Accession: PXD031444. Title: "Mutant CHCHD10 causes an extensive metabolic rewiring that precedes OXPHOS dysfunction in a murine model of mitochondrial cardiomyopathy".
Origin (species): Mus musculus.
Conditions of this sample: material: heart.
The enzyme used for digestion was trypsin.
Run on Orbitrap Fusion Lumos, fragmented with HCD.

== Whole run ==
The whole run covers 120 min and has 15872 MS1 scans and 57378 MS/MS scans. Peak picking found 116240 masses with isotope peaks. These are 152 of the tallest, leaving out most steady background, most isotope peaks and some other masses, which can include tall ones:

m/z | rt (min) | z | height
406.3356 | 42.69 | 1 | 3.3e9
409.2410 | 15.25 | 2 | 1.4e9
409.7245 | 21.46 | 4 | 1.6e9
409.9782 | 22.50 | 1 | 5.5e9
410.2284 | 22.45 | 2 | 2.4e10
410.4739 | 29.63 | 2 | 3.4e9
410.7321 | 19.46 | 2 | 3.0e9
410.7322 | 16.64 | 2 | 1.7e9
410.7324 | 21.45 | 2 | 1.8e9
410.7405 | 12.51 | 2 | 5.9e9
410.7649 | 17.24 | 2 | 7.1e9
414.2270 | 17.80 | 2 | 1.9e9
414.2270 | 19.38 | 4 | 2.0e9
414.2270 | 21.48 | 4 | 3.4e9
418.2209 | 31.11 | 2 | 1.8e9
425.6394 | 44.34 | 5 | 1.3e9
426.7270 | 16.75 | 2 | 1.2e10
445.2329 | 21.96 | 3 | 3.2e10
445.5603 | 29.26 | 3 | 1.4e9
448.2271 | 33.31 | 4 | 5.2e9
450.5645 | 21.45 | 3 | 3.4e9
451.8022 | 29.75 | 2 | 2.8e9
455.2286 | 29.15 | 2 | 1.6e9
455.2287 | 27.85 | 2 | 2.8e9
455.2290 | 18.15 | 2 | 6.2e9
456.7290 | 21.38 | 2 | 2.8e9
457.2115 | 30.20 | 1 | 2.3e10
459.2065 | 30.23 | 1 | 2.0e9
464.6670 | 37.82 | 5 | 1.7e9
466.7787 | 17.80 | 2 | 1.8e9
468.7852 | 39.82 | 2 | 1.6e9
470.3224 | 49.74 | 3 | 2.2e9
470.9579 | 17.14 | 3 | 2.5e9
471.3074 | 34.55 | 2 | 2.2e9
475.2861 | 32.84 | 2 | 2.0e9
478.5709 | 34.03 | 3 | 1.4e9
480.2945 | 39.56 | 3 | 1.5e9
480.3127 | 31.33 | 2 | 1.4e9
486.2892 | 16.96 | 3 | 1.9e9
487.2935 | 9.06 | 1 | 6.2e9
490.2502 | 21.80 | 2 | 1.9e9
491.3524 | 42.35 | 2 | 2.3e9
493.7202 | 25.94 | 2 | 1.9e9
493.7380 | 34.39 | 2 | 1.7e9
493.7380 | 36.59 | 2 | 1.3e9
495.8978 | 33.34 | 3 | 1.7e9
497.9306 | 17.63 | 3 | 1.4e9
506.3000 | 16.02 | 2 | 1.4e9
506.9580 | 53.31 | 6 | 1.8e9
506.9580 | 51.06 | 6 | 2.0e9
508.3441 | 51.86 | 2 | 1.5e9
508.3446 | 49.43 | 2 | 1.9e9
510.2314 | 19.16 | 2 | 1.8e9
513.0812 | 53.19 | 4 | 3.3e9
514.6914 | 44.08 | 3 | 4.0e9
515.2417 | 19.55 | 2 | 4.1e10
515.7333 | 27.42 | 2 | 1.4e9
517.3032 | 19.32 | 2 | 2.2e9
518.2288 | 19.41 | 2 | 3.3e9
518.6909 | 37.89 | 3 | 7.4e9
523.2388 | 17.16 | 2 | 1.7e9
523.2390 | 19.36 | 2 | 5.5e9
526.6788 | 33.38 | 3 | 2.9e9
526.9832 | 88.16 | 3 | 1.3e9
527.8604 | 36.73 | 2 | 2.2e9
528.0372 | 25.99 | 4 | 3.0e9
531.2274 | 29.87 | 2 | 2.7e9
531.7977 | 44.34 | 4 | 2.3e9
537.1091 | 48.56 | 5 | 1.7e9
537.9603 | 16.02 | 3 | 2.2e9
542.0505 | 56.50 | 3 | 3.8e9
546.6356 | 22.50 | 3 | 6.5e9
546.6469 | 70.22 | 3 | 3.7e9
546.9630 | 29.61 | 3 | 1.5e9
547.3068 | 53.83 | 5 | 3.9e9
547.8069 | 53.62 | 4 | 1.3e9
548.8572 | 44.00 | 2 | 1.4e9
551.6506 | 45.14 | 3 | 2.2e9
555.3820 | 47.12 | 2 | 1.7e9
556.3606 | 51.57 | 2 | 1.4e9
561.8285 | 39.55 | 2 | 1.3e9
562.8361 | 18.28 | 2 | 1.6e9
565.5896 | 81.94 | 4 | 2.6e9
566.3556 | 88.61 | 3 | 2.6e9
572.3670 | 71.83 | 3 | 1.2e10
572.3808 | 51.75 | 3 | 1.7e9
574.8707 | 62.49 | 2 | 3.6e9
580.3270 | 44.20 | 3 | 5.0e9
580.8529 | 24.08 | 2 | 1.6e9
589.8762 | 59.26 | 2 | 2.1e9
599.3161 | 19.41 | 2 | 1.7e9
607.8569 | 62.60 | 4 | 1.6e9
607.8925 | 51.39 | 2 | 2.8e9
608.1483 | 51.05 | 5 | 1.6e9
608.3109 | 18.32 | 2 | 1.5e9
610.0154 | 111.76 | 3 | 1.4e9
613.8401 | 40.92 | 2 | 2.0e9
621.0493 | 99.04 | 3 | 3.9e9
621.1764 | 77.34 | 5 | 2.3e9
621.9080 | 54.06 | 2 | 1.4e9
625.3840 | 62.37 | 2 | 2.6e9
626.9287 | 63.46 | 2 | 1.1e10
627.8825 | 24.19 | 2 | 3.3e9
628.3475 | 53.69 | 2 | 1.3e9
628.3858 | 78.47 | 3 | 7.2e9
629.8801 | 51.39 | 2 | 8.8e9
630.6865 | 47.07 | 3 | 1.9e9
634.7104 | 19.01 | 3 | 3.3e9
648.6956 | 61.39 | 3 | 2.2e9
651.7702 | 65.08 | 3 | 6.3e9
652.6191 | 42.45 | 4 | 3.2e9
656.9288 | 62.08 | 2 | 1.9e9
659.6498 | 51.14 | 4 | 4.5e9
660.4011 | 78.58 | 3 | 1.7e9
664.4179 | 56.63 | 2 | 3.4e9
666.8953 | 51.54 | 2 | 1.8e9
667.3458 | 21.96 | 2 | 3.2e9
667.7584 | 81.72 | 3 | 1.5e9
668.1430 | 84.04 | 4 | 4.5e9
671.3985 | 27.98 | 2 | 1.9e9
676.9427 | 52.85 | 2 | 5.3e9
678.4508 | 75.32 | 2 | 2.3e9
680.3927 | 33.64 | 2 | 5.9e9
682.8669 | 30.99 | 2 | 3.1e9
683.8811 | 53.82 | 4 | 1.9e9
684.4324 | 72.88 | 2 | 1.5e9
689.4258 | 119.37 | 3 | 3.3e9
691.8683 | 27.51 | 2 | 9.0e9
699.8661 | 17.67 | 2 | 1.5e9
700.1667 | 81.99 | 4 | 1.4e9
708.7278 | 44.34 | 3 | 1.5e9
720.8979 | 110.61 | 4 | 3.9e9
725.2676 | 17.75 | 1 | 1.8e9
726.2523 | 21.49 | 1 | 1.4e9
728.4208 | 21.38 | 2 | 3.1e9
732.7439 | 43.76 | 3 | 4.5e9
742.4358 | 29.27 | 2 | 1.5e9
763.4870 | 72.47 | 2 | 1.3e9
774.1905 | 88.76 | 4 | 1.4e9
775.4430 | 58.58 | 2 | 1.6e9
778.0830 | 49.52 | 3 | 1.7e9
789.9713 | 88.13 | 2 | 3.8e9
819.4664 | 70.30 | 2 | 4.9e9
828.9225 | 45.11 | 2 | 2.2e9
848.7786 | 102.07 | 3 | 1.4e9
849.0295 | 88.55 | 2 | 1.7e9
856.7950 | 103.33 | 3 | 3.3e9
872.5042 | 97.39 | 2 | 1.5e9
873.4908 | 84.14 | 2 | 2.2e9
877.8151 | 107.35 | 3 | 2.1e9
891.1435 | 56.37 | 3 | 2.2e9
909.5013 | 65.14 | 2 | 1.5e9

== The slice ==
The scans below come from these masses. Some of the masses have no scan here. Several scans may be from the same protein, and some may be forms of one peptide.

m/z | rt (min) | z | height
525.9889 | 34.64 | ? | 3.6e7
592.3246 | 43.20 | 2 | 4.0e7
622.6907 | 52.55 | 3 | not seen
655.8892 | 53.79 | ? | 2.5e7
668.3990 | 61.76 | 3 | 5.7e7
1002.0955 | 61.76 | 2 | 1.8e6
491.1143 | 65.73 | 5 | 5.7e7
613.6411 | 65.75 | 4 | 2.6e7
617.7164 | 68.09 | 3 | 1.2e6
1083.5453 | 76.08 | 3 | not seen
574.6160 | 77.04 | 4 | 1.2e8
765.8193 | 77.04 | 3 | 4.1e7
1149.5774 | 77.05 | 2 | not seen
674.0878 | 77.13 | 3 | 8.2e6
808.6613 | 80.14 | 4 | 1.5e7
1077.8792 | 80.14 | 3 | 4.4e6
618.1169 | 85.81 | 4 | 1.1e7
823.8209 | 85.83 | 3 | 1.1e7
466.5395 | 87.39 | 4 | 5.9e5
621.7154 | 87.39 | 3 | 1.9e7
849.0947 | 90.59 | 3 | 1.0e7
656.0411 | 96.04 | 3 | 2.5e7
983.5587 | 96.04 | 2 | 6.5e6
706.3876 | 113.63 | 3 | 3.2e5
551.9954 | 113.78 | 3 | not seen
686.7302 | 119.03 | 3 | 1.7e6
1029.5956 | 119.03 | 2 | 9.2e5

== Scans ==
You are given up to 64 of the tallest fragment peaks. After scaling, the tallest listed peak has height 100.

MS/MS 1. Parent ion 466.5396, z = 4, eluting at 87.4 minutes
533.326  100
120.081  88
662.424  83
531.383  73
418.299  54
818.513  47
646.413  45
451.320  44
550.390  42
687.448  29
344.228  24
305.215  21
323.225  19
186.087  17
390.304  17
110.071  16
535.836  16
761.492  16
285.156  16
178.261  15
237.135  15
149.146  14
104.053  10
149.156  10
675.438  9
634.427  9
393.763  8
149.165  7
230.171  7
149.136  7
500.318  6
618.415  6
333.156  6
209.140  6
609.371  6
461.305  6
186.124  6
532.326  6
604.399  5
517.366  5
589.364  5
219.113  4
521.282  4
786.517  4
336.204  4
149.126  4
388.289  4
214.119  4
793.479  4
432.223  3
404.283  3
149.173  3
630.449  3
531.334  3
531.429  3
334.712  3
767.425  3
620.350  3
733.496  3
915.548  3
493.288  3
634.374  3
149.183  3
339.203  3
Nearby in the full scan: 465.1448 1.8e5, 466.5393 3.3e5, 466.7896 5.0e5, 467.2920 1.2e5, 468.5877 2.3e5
Peptide: [+304.2071]-LDLFANVVHVK[+304.2071]
P(correct): 0.99
From: Isocitrate dehydrogenase [NAD] subunit, mitochondrial (Idh3b, Q91VA7)
Ions assigned: {"110.071": "imm. H", "120.081": "imm. F", "186.087": "internal AN", "186.124": "internal NV-CO", "209.140": "internal VH-CO", "214.119": "internal NV", "219.113": "internal FA", "237.135": "internal VH", "285.156": "internal ANV", "305.215": "whole tag", "333.156": "internal FAN", "336.204": "internal VVH", "344.228": "y3++", "390.304": "a1", "393.763": "y4++", "418.299": "b1", "432.223": "internal FANV", "451.320": "y1", "500.318": "y6++", "533.326": "b2", "535.836": "y7++", "550.390": "y2", "609.371": "y8++", "618.415": "a3", "646.413": "b3", "687.448": "y3", "786.517": "y4", "793.479": "b4"}

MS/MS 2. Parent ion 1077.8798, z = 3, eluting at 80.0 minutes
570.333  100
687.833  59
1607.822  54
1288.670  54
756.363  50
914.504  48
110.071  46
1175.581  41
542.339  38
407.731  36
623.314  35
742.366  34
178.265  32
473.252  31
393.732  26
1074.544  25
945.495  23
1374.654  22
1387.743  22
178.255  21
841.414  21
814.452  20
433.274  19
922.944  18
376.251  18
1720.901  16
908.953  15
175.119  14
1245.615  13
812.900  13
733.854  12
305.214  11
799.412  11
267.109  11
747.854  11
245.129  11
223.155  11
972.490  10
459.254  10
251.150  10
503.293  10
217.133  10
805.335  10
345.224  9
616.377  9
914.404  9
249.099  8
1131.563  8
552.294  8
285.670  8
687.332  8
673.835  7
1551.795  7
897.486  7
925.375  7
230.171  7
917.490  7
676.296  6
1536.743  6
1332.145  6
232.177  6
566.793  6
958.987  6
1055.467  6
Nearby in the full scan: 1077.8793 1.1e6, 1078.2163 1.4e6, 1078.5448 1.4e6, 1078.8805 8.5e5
Peptide: [+304.2071]-AGHPFMWNEHLGYVLTC[+57.0215]PSNLGTGLR
P(correct): 0.99
From: Creatine kinase M-type (Ckm, P07310)
Ions assigned: {"110.071": "imm. H", "175.119": "y1", "217.133": "internal PF-CO", "223.155": "internal HL-CO", "245.129": "internal PF", "249.099": "internal EH-H2O", "251.150": "internal HL", "267.109": "internal EH", "285.670": "b3++", "305.214": "whole tag", "345.224": "y3", "376.251": "b1", "407.731": "b5++", "433.274": "b2", "473.252": "b6++", "503.293": "y5", "542.339": "a3", "570.333": "b3", "616.377": "y6", "623.314": "b8++", "676.296": "internal PFMWN", "687.833": "b9++", "747.854": "b10-NH3++", "756.363": "b10++", "805.335": "internal PFMWNE", "812.900": "b11++", "814.452": "b5", "841.414": "b12++", "897.486": "y9-NH3", "914.504": "y9", "922.944": "b13++", "945.495": "b6", "972.490": "b14++", "1074.544": "y10", "1131.563": "b7", "1175.581": "y11", "1245.615": "b8", "1288.670": "y12", "1374.654": "b9", "1387.743": "y13", "1607.822": "y15", "1720.901": "y16"}

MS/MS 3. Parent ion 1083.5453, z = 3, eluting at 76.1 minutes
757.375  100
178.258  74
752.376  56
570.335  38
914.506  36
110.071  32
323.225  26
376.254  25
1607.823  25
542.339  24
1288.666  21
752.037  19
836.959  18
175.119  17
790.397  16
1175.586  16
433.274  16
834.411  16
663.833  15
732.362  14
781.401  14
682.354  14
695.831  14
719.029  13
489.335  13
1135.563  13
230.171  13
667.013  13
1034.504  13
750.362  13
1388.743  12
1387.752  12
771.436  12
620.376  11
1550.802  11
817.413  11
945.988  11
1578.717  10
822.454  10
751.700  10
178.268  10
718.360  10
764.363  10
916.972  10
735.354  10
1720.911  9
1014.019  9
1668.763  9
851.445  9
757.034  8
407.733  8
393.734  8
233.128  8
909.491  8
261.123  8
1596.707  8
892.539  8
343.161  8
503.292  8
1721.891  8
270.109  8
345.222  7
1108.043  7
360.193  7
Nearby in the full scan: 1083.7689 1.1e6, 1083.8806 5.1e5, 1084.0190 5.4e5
Peptide: [+304.2071]-AGHPFM[+15.9949]WNEHLGYVLTC[+57.0215]PSNLGTGLR isolated at M+1
P(correct): 0.70
Next best: [+304.2071]-AGHPFMW[+15.9949]NEHLGYVLTC[+57.0215]PSNLGTGLR isolated at M+1, probability 0.25
Positional isomers that this scan does not fully resolve.
From: Creatine kinase M-type (Ckm, P07310)
Ions assigned (best match): {"110.071": "imm. H", "175.119": "y1", "345.222": "y3", "376.254": "b1", "407.733": "b5++", "433.274": "b2", "503.292": "y5", "542.339": "a3", "570.335": "b3", "695.831": "b9++", "764.363": "b10++", "914.506": "y9", "1135.563": "y20-NH3++", "1175.586": "y11", "1288.666": "y12", "1387.752": "y13", "1550.802": "y14", "1607.823": "y15", "1720.911": "y16"}

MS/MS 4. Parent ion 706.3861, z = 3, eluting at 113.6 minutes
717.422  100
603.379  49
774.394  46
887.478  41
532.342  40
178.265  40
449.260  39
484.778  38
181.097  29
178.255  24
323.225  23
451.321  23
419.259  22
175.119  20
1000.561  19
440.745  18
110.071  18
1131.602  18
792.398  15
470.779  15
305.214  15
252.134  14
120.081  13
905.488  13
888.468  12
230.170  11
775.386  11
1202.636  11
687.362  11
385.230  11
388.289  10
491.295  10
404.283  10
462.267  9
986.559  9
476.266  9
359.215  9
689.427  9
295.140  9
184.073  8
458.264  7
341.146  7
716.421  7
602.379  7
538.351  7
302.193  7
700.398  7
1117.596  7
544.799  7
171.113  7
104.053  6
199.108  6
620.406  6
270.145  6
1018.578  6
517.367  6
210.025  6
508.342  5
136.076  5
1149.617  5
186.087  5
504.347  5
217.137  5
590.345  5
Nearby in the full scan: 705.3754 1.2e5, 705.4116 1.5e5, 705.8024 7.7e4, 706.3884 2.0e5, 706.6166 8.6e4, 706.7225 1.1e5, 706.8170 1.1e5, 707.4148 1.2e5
Peptide: not identified

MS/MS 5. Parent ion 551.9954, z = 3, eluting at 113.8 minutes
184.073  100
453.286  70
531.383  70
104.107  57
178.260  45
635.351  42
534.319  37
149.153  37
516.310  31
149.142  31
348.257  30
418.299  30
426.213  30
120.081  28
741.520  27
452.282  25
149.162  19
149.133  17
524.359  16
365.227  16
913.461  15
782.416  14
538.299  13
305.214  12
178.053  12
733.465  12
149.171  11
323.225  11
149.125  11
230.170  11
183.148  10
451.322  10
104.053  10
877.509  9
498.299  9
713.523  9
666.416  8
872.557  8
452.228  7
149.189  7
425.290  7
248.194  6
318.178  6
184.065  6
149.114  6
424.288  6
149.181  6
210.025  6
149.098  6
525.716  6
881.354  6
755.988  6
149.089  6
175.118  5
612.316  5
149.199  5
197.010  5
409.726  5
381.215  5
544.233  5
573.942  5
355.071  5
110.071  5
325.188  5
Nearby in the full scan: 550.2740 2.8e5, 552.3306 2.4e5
Peptide: [+304.2071]-ILPIMFPSLYR
P(correct): 0.99
From: Serine/threonine-protein phosphatase 2A 56 kDa regulatory subunit gamma isoform (Ppp2r5c, Q60996)
Ions assigned: {"104.053": "imm. M", "120.081": "imm. F", "175.118": "y1", "305.214": "whole tag", "318.178": "y5++", "418.299": "b1", "531.383": "b2", "538.299": "y4", "635.351": "y5", "713.523": "a4", "741.520": "b4", "782.416": "y6", "872.557": "b5", "913.461": "y7"}

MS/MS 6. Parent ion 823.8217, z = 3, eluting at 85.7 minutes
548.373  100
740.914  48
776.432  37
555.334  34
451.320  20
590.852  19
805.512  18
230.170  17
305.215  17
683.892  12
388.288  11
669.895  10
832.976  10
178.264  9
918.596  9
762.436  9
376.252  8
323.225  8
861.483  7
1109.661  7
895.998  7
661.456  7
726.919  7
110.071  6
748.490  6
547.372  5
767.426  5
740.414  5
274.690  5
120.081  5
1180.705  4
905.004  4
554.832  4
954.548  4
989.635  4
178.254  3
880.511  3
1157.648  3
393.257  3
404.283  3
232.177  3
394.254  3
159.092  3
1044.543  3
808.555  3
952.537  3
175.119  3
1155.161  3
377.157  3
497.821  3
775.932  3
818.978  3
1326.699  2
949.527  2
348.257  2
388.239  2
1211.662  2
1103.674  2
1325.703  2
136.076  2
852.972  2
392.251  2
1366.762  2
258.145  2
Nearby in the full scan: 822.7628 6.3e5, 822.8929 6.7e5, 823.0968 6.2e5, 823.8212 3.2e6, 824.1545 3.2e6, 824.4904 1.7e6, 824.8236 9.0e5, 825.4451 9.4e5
Peptide: [+304.2071]-AK[+304.2071]WDAWNALGSLPK[+304.2071]
P(correct): 0.99
From: Enoyl-CoA delta isomerase 2 (Eci2, Q9WUR2)
Ions assigned: {"159.092": "imm. W", "258.145": "internal LGS", "274.690": "y2++", "305.215": "whole tag", "348.257": "a1", "376.252": "b1", "394.254": "y5-H2O++", "451.320": "y1", "497.821": "b3++", "548.373": "y2", "555.334": "b4++", "590.852": "b5++", "661.456": "y3", "683.892": "b6++", "740.914": "b7++", "748.490": "y4", "767.426": "b8-H2O++", "776.432": "b8++", "805.512": "y5", "808.555": "b2", "832.976": "b9++", "852.972": "b10-NH3++", "861.483": "b10++", "895.998": "b11-H2O++", "905.004": "b11++", "918.596": "y6", "952.537": "b12-H2O++", "989.635": "y7", "1103.674": "y8", "1109.661": "b4", "1180.705": "b5"}

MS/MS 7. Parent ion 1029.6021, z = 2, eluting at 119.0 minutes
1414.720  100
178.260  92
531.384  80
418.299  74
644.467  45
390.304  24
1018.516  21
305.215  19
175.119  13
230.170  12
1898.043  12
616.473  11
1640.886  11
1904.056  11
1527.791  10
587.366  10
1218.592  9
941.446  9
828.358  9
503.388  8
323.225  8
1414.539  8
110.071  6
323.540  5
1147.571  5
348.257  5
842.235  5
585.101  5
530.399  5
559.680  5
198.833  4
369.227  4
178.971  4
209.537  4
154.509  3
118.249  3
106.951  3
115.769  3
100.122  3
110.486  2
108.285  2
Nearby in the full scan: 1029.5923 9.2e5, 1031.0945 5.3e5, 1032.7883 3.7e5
Peptide: [+304.2071]-LLIPVAEGMNEIWLR
P(correct): 0.90
From: Fermitin family homolog 2 (Fermt2, Q8CIB5)
Ions assigned: {"175.119": "y1", "305.215": "whole tag", "390.304": "a1", "418.299": "b1", "503.388": "a2", "531.384": "b2", "587.366": "y4", "616.473": "a3", "644.467": "b3", "1018.516": "y8", "1218.592": "y10", "1414.720": "y12", "1527.791": "y13", "1640.886": "y14"}

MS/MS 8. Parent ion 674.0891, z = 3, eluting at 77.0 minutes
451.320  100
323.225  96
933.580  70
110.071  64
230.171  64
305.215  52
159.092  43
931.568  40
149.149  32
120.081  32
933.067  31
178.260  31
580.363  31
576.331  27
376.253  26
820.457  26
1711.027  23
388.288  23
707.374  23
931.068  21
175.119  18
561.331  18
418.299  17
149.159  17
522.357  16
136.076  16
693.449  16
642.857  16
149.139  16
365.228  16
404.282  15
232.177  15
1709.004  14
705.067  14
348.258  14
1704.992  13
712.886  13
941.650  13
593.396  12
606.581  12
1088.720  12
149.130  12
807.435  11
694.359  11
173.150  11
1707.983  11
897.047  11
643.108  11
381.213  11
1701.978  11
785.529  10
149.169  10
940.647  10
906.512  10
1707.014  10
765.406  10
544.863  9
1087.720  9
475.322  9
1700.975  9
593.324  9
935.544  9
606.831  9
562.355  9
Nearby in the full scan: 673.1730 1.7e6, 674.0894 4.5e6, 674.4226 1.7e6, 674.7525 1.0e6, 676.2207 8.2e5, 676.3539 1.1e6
Peptide: [+304.2071]-AAEMLLFGK[+304.2071]K[+304.2071]
P(correct): 0.99
From: Enoyl-CoA delta isomerase 2 (Eci2, Q9WUR2) (or a close relative)
Ions assigned: {"120.081": "imm. F", "305.215": "whole tag", "348.258": "a1", "376.253": "b1", "451.320": "y1", "576.331": "b3", "707.374": "b4", "820.457": "b5", "940.647": "y3", "1087.720": "y4", "1088.720": "y4 isotope"}

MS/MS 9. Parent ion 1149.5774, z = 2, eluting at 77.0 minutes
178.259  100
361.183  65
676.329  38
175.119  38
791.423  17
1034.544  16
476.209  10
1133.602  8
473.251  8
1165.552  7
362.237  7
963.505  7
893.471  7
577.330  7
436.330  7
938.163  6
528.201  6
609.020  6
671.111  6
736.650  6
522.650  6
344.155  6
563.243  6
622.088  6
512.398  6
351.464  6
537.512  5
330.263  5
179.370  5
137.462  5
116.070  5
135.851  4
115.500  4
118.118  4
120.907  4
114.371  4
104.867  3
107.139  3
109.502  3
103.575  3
Peptide: [+304.2071]-GTGGVDTAAVGAVFDISN[+0.9840]ADR
P(correct): 0.99
From: Creatine kinase M-type (Ckm, P07310)
Ions assigned: {"175.119": "y1", "344.155": "y3-NH3", "361.183": "y3", "362.237": "b1", "476.209": "y4", "563.243": "y5", "577.330": "b4", "676.329": "y6", "791.423": "b6", "963.505": "b8", "1034.544": "b9", "1133.602": "b10", "1165.552": "y11"}

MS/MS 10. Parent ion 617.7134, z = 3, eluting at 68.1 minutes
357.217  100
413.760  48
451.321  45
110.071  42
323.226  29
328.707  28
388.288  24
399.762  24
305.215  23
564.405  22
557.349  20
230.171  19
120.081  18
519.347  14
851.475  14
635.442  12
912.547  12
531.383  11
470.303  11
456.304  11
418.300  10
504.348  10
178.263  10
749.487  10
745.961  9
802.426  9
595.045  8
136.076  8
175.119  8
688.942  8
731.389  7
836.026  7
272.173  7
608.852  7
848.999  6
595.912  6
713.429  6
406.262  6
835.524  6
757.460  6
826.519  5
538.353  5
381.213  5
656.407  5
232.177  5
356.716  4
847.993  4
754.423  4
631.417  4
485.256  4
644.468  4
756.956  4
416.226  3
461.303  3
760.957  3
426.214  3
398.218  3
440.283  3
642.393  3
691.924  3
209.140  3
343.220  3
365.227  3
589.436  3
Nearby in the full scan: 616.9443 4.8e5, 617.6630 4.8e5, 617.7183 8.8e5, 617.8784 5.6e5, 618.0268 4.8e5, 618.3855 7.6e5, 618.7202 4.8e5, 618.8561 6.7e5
Peptide: [+304.2071]-TIHGLIYNALK[+304.2071]
P(correct): 0.90
From: Serine/threonine-protein phosphatase 2A 56 kDa regulatory subunit gamma isoform (Ppp2r5c, Q60996)
Ions assigned: {"110.071": "imm. H", "136.076": "imm. Y", "305.215": "whole tag", "328.707": "b3++", "357.217": "b4++", "406.262": "b1", "413.760": "b5++", "451.321": "y1", "470.303": "b6++", "519.347": "b2", "564.405": "y2", "608.852": "b8++", "635.442": "y3", "656.407": "b3", "713.429": "b4", "749.487": "y4", "826.519": "b5", "912.547": "y5"}

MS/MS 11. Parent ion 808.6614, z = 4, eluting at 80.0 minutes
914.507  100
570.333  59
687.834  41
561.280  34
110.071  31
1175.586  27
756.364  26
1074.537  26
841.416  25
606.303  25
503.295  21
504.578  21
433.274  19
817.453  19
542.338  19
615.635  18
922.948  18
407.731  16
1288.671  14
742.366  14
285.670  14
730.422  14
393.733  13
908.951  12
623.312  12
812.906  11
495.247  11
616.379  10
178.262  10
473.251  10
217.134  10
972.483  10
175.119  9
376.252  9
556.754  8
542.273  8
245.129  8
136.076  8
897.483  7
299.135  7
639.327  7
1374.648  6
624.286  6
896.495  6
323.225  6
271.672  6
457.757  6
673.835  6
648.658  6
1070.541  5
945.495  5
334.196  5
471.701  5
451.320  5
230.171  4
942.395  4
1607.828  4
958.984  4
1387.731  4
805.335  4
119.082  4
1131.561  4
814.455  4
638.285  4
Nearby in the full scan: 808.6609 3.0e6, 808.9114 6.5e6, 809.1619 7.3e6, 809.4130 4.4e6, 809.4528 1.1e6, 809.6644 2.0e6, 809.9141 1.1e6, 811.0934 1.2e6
The same neutral mass as scan 2, at another charge and at about the same time. The peaks in common include scan 2's y5, y6, y9, y10, y11, y12, y13 and y15.
Peptide: [+304.2071]-AGHPFMWNEHLGYVLTC[+57.0215]PSNLGTGLR
P(correct): 0.99
From: Creatine kinase M-type (Ckm, P07310)
Ions assigned: {"110.071": "imm. H", "136.076": "imm. Y", "175.119": "y1", "217.134": "internal PF-CO", "245.129": "internal PF", "285.670": "b3++", "299.135": "internal PSN", "334.196": "b4++", "376.252": "b1", "407.731": "b5++", "433.274": "b2", "457.757": "y9++", "473.251": "b6++", "503.295": "y5", "504.578": "b10+++", "542.273": "b11+++", "542.338": "a3", "561.280": "b12+++", "570.333": "b3", "615.635": "b13+++", "616.379": "y6", "623.312": "b8++", "648.658": "b14+++", "687.834": "b9++", "730.422": "y7", "756.364": "b10++", "805.335": "internal PFMWNE", "812.906": "b11++", "814.455": "b5", "817.453": "y8", "841.416": "b12++", "896.495": "y9-H2O", "897.483": "y9-NH3", "914.507": "y9", "922.948": "b13++", "945.495": "b6", "972.483": "b14++", "1070.541": "b16-H2O++", "1074.537": "y10", "1175.586": "y11", "1288.671": "y12", "1387.731": "y13", "1607.828": "y15"}

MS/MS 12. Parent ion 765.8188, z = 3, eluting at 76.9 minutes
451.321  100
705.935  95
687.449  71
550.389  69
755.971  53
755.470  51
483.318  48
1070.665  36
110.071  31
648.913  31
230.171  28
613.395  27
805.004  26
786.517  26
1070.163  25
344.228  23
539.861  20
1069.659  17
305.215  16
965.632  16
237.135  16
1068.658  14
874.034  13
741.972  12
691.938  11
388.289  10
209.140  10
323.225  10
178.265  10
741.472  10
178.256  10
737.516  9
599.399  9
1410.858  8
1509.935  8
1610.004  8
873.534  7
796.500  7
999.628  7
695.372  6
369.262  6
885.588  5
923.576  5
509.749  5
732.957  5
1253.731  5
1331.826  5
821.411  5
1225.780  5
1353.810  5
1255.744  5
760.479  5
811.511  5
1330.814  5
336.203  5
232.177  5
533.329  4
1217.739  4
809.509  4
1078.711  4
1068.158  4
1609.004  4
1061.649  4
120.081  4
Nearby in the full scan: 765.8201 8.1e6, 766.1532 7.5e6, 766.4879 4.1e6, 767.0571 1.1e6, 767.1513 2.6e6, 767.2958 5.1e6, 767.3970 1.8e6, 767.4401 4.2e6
Compared with scan 1, the neutral mass is about 432.31 Da heavier. Recurring here: that scan's y1, y2, y3, y3++ and y4. Moved by the same mass: that scan's b2 to 965.632 (b3 here), b3 to 1078.711 (b4 here), b4 to 1225.780 (b5 here).
Peptide: [+304.2071]-K[+304.2071]LDLFANVVHVK[+304.2071]
P(correct): 0.99
From: Isocitrate dehydrogenase [NAD] subunit, mitochondrial (Idh3b, Q91VA7)
Ions assigned: {"110.071": "imm. H", "120.081": "imm. F", "209.140": "internal VH-CO", "237.135": "internal VH", "305.215": "whole tag", "336.203": "internal VVH", "344.228": "y3++", "369.262": "b1++", "451.321": "y1", "483.318": "b3++", "539.861": "b4++", "550.389": "y2", "613.395": "b5++", "648.913": "b6++", "687.449": "y3", "705.935": "b7++", "737.516": "b1", "755.470": "b8++", "755.971": "b8++ isotope", "786.517": "y4", "805.004": "b9++", "873.534": "b10++", "874.034": "b10++ isotope", "885.588": "y5", "965.632": "b3", "999.628": "y6", "1070.665": "y7", "1078.711": "b4", "1217.739": "y8", "1225.780": "b5", "1330.814": "y9", "1331.826": "y9 isotope", "1410.858": "b7", "1509.935": "b8", "1609.004": "b9", "1610.004": "b9 isotope"}

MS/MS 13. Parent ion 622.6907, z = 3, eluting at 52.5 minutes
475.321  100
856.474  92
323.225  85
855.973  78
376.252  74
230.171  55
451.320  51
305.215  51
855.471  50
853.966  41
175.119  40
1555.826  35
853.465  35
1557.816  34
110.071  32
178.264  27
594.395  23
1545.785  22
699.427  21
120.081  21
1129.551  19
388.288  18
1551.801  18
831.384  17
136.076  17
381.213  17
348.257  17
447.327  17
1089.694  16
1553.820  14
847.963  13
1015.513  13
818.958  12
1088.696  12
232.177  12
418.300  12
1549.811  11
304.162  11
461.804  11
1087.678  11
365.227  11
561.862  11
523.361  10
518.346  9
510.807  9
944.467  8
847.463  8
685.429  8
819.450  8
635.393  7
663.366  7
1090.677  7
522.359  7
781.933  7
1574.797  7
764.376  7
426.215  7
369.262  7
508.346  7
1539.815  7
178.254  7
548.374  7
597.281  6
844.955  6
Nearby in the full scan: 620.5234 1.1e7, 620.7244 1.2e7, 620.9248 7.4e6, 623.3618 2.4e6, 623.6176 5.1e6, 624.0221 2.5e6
Peptide: [+304.2071]-K[+304.2071]NAISFQMYR
P(correct): 0.90
From: Enoyl-CoA delta isomerase 2 (Eci2, Q9WUR2)
Ions assigned: {"120.081": "imm. F", "136.076": "imm. Y", "175.119": "y1", "305.215": "whole tag", "369.262": "b1++", "461.804": "b3++", "518.346": "b4++", "561.862": "b5++", "597.281": "y4", "635.393": "b6++", "699.427": "b7++", "831.384": "y6", "944.467": "y7", "1015.513": "y8", "1129.551": "y9"}

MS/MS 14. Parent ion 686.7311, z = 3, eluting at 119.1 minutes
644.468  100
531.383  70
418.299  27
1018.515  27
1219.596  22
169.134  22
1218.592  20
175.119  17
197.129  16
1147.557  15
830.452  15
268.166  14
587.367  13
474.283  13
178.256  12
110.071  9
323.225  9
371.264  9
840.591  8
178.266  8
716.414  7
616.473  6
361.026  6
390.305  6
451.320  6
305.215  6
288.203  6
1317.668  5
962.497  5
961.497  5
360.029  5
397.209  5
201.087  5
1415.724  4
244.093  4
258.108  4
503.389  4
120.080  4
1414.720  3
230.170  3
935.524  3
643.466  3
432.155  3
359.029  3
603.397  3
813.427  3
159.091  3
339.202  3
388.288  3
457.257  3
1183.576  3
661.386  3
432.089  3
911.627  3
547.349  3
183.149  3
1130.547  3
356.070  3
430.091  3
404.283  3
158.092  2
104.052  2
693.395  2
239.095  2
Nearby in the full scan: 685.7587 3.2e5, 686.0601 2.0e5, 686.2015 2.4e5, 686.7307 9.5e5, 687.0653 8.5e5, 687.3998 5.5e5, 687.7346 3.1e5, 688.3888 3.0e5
The same neutral mass as scan 7, in a different charge state and at about the same time. Recurring here: scan 7's b1, b2, b3, y1, y4, y8, y10 and y12.
Peptide: [+304.2071]-LLIPVAEGMNEIWLR
P(correct): 0.99
From: Fermitin family homolog 2 (Fermt2, Q8CIB5)
Ions assigned: {"104.052": "imm. M", "158.092": "y1-NH3", "159.091": "imm. W", "169.134": "internal PV-CO", "175.119": "y1", "197.129": "internal PV", "201.087": "internal AE", "244.093": "internal NE", "258.108": "internal AEG", "268.166": "internal PVA", "288.203": "y2", "305.215": "whole tag", "390.305": "a1", "397.209": "internal PVAE", "418.299": "b1", "432.155": "internal EGMN", "457.257": "y3-NH3", "474.283": "y3", "503.389": "a2", "531.383": "b2", "587.367": "y4", "616.473": "a3", "644.468": "b3", "716.414": "y5", "813.427": "y6-NH3", "830.452": "y6", "840.591": "b5", "911.627": "b6", "961.497": "y7", "962.497": "y7 isotope", "1018.515": "y8", "1147.557": "y9", "1218.592": "y10", "1219.596": "y10 isotope", "1317.668": "y11", "1414.720": "y12", "1415.724": "y12 isotope"}

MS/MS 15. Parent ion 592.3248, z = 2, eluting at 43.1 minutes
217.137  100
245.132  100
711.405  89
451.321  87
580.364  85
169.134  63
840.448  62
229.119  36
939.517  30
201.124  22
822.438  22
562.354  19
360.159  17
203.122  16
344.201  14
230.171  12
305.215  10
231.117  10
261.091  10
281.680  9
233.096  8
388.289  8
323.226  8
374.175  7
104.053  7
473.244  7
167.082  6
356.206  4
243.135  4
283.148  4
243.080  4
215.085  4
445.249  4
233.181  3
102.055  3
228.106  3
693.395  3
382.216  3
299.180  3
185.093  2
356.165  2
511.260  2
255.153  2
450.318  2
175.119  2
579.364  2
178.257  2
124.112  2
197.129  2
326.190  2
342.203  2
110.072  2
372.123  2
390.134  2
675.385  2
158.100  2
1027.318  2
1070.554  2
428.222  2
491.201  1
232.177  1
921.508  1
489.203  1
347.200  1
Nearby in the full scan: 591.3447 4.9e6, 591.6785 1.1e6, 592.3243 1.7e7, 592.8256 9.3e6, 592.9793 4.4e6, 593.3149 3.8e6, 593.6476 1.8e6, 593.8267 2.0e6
Peptide: LMVEMEK[+304.2071]
P(correct): 0.99
From: Creatine kinase M-type (Ckm, P07310)
Ions assigned: {"102.055": "imm. E", "104.053": "imm. M", "201.124": "internal VE-CO", "203.122": "internal MV-CO", "217.137": "a2", "229.119": "internal VE", "231.117": "internal MV", "233.096": "internal EM-CO", "243.080": "internal EM-H2O", "245.132": "b2", "261.091": "internal EM", "305.215": "whole tag", "326.190": "b3-H2O", "344.201": "b3", "360.159": "internal MVE", "372.123": "internal EME-H2O", "390.134": "internal EME", "445.249": "a4", "451.321": "y1", "473.244": "b4", "489.203": "internal VEME", "491.201": "internal MVEM", "562.354": "y2-H2O", "580.364": "y2", "693.395": "y3-H2O", "711.405": "y3", "822.438": "y4-H2O", "840.448": "y4", "921.508": "y5-H2O", "939.517": "y5", "1070.554": "y6"}

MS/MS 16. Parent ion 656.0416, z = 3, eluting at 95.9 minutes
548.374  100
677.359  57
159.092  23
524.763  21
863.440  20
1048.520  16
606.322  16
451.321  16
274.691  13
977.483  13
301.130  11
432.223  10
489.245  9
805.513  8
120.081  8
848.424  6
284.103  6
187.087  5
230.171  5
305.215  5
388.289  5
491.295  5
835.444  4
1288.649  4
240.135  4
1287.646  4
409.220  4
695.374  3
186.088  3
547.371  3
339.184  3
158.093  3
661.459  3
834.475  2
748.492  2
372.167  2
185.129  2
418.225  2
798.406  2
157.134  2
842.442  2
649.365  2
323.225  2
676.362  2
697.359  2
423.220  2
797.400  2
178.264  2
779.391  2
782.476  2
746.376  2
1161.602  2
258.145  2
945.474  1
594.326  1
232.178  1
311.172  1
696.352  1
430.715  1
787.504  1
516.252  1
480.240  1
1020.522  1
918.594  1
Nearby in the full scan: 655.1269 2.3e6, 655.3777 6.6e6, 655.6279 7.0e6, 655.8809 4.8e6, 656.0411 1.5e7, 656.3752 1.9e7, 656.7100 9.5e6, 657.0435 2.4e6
Compared with scan 6, the neutral mass is about 503.34 Da lighter. The peaks in common include scan 6's y1, y2, y2++, y3, y4, y5 and y6. Shifted by that mass: that scan's b4 to 606.322 (b2 here), b5 to 677.359 (b3 here).
Peptide: [+304.2071]-WDAWNALGSLPK[+304.2071]
P(correct): 0.99
From: Enoyl-CoA delta isomerase 2 (Eci2, Q9WUR2)
Ions assigned: {"157.134": "internal AL-CO", "158.093": "internal NA-CO", "159.092": "imm. W", "185.129": "internal AL", "186.088": "internal NA", "240.135": "internal LGS-H2O", "258.145": "internal LGS", "274.691": "y2++", "301.130": "internal WN", "305.215": "whole tag", "372.167": "internal AWN", "451.321": "y1", "491.295": "b1", "548.374": "y2", "606.322": "b2", "649.365": "a3", "661.459": "y3", "677.359": "b3", "748.492": "y4", "787.504": "y5-H2O", "805.513": "y5", "835.444": "a4", "863.440": "b4", "918.594": "y6", "977.483": "b5", "1020.522": "a6", "1048.520": "b6", "1161.602": "b7", "1287.646": "b9-H2O", "1288.649": "b9-H2O isotope"}

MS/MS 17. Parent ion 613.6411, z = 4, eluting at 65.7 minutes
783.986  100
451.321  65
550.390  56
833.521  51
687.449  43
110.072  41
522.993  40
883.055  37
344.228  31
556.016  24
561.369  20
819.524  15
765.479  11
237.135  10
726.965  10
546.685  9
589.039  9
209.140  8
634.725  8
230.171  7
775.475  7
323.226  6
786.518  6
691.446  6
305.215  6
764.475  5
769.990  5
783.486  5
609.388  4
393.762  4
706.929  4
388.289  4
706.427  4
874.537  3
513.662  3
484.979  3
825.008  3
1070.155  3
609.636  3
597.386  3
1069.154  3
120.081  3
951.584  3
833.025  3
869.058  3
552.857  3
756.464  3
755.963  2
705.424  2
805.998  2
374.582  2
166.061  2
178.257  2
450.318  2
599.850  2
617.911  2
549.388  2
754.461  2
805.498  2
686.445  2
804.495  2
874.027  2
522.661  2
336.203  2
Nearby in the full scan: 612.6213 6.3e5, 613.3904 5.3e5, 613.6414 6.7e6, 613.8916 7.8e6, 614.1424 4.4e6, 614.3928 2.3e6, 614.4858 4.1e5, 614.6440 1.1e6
Relative to scan 12, this peptide measures about 156.10 Da heavier. Shared peaks include that scan's y1, y2, y3, y3++ and y4. Shifted by that mass, divided by the ion's charge: scan 12's b3++ to 561.369 (b4++ here), b4++ to 617.911 (b5++ here), b5++ to 691.446 (b6++ here), b6++ to 726.965 (b7++ here), b7++ to 783.986 (b8++ here).
Peptide: [+304.2071]-RK[+304.2071]LDLFANVVHVK[+304.2071]
P(correct): 0.99
From: Isocitrate dehydrogenase [NAD] subunit, mitochondrial (Idh3b, Q91VA7)
Ions assigned: {"110.072": "imm. H", "120.081": "imm. F", "209.140": "internal VH-CO", "237.135": "internal VH", "305.215": "whole tag", "336.203": "internal VVH", "344.228": "y3++", "374.582": "b4+++", "393.762": "y4++", "451.321": "y1", "484.979": "b7+++", "522.993": "b8+++", "550.390": "y2", "552.857": "b4-NH3++", "556.016": "b9+++", "561.369": "b4++", "589.039": "b10+++", "609.388": "parent-NH3++++", "609.636": "parent-NH3++++ isotope", "617.911": "b5++", "634.725": "b11+++", "687.449": "y3", "691.446": "b6++", "726.965": "b7++", "775.475": "b8-NH3++", "783.986": "b8++", "786.518": "y4", "825.008": "b9-NH3++", "833.521": "b9++", "874.537": "b10-NH3++", "883.055": "b10++", "951.584": "b11++"}

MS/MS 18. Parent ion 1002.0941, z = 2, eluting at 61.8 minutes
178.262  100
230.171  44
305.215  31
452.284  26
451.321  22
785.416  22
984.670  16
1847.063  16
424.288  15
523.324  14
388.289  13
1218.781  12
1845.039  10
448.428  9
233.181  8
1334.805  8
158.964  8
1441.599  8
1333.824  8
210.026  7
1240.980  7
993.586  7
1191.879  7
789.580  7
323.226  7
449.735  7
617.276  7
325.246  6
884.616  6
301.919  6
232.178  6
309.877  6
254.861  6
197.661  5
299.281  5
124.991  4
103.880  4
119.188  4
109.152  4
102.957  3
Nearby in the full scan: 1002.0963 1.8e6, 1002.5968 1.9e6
Peptide: [+304.2071]-FAFDYATK[+304.2071]K[+304.2071]
P(correct): 0.99
From: Isocitrate dehydrogenase [NAD] subunit, mitochondrial (Idh3b, Q91VA7)
Ions assigned: {"305.215": "whole tag", "424.288": "a1", "451.321": "y1", "452.284": "b1", "523.324": "b2", "785.416": "b4", "984.670": "y3", "993.586": "parent-NH3++", "1218.781": "y5", "1333.824": "y6"}

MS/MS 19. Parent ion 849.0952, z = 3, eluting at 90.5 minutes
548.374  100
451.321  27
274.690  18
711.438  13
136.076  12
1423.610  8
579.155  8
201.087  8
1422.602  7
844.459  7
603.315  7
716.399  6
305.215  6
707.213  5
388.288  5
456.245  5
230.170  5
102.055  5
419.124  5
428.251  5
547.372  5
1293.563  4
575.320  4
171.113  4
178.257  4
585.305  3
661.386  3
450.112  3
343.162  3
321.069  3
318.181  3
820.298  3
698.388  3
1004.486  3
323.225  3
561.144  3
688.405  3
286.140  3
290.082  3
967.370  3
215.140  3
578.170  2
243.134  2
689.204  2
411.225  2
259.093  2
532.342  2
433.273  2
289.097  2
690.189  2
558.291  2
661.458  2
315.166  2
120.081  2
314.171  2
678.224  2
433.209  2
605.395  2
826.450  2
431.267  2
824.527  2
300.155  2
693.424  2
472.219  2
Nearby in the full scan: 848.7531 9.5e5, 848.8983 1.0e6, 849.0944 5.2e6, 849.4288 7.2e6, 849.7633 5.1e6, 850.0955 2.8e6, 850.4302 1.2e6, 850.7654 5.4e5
Peptide: LGDGLFLQC[+57.0215]C[+57.0215]EEVAELYPK[+304.2071]
P(correct): 0.99
From: Isocitrate dehydrogenase [NAD] subunit, mitochondrial (Idh3b, Q91VA7)
Ions assigned: {"102.055": "imm. E", "120.081": "imm. F", "136.076": "imm. Y", "171.113": "b2", "201.087": "internal AE", "215.140": "internal EL-CO", "243.134": "internal EL", "259.093": "internal EE", "274.690": "y2++", "286.140": "b3", "289.097": "internal QC[+57.0215]", "290.082": "internal C[+57.0215]E", "300.155": "internal EVA", "305.215": "whole tag", "314.171": "internal AEL", "315.166": "a4", "318.181": "internal GLF", "321.069": "internal C[+57.0215]C[+57.0215]", "343.162": "b4", "419.124": "internal C[+57.0215]EE", "428.251": "a5", "431.267": "internal GLFL", "433.209": "internal DGLF", "450.112": "internal C[+57.0215]C[+57.0215]E", "451.321": "y1", "456.245": "b5", "548.374": "y2", "575.320": "a6", "578.170": "internal QC[+57.0215]C[+57.0215]E", "579.155": "internal C[+57.0215]C[+57.0215]EE", "585.305": "b6-H2O", "603.315": "b6", "688.405": "a7", "693.424": "y3-H2O", "698.388": "b7-H2O", "711.438": "y3", "716.399": "b7", "824.527": "y4", "826.450": "b8-H2O", "844.459": "b8", "1004.486": "b9", "1293.563": "b11", "1422.602": "b12", "1423.610": "b12 isotope"}

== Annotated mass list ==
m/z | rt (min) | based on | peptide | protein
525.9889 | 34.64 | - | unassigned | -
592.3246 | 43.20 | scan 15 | LMVEMEK[+304.2071] | Ckm
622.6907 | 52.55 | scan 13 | [+304.2071]-K[+304.2071]NAISFQMYR | Eci2
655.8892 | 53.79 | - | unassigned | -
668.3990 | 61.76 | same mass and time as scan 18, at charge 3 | [+304.2071]-FAFDYATK[+304.2071]K[+304.2071] | Idh3b
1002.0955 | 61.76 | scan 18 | [+304.2071]-FAFDYATK[+304.2071]K[+304.2071] | Idh3b
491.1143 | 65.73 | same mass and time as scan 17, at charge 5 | [+304.2071]-RK[+304.2071]LDLFANVVHVK[+304.2071] | Idh3b
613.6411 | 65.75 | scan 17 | [+304.2071]-RK[+304.2071]LDLFANVVHVK[+304.2071] | Idh3b
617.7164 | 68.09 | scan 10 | [+304.2071]-TIHGLIYNALK[+304.2071] | Ppp2r5c
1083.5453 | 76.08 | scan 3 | [+304.2071]-AGHPFM[+15.9949]WNEHLGYVLTC[+57.0215]PSNLGTGLR isolated at M+1 (site uncertain) | Ckm
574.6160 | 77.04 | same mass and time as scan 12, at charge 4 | [+304.2071]-K[+304.2071]LDLFANVVHVK[+304.2071] | Idh3b
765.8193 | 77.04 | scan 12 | [+304.2071]-K[+304.2071]LDLFANVVHVK[+304.2071] | Idh3b
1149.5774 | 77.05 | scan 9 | [+304.2071]-GTGGVDTAAVGAVFDISN[+0.9840]ADR | Ckm
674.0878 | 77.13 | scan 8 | [+304.2071]-AAEMLLFGK[+304.2071]K[+304.2071] | Eci2 (or a close relative)
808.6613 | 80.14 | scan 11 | [+304.2071]-AGHPFMWNEHLGYVLTC[+57.0215]PSNLGTGLR | Ckm
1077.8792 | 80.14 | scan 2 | [+304.2071]-AGHPFMWNEHLGYVLTC[+57.0215]PSNLGTGLR | Ckm
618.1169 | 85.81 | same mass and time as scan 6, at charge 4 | [+304.2071]-AK[+304.2071]WDAWNALGSLPK[+304.2071] | Eci2
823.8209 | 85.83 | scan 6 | [+304.2071]-AK[+304.2071]WDAWNALGSLPK[+304.2071] | Eci2
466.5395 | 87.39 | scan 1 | [+304.2071]-LDLFANVVHVK[+304.2071] | Idh3b
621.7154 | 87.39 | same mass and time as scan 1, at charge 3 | [+304.2071]-LDLFANVVHVK[+304.2071] | Idh3b
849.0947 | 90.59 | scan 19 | LGDGLFLQC[+57.0215]C[+57.0215]EEVAELYPK[+304.2071] | Idh3b
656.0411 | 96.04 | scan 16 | [+304.2071]-WDAWNALGSLPK[+304.2071] | Eci2
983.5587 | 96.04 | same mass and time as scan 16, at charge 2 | [+304.2071]-WDAWNALGSLPK[+304.2071] | Eci2
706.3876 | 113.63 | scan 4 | unassigned | -
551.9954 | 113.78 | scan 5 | [+304.2071]-ILPIMFPSLYR | Ppp2r5c
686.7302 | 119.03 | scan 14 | [+304.2071]-LLIPVAEGMNEIWLR | Fermt2
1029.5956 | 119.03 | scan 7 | [+304.2071]-LLIPVAEGMNEIWLR | Fermt2

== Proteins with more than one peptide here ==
- Scans 1, 12, 17, 18 and 19: 5 peptides of Isocitrate dehydrogenase [NAD] subunit, mitochondrial (Idh3b, Q91VA7). These scans cover residues 133-145, 199-207 and 223-241 of its 384 residues.
- Scans 2, 3, 9, 11 and 15: 3 peptides of Creatine kinase M-type (Ckm, P07310). These scans cover residues 267-292, 321-341 and 359-365 of its 381 residues.
- Scans 5 and 10: 2 peptides of Serine/threonine-protein phosphatase 2A 56 kDa regulatory subunit gamma isoform (Ppp2r5c, Q60996). These scans cover residues 366-376 and 385-395 of its 524 residues.
- Scans 6, 8, 13 and 16: 4 peptides of Enoyl-CoA delta isomerase 2 (Eci2, Q9WUR2). These scans cover residues 89-102, 159-168 and 293-302 of its 391 residues. 1 of the peptides could also come from a close relative.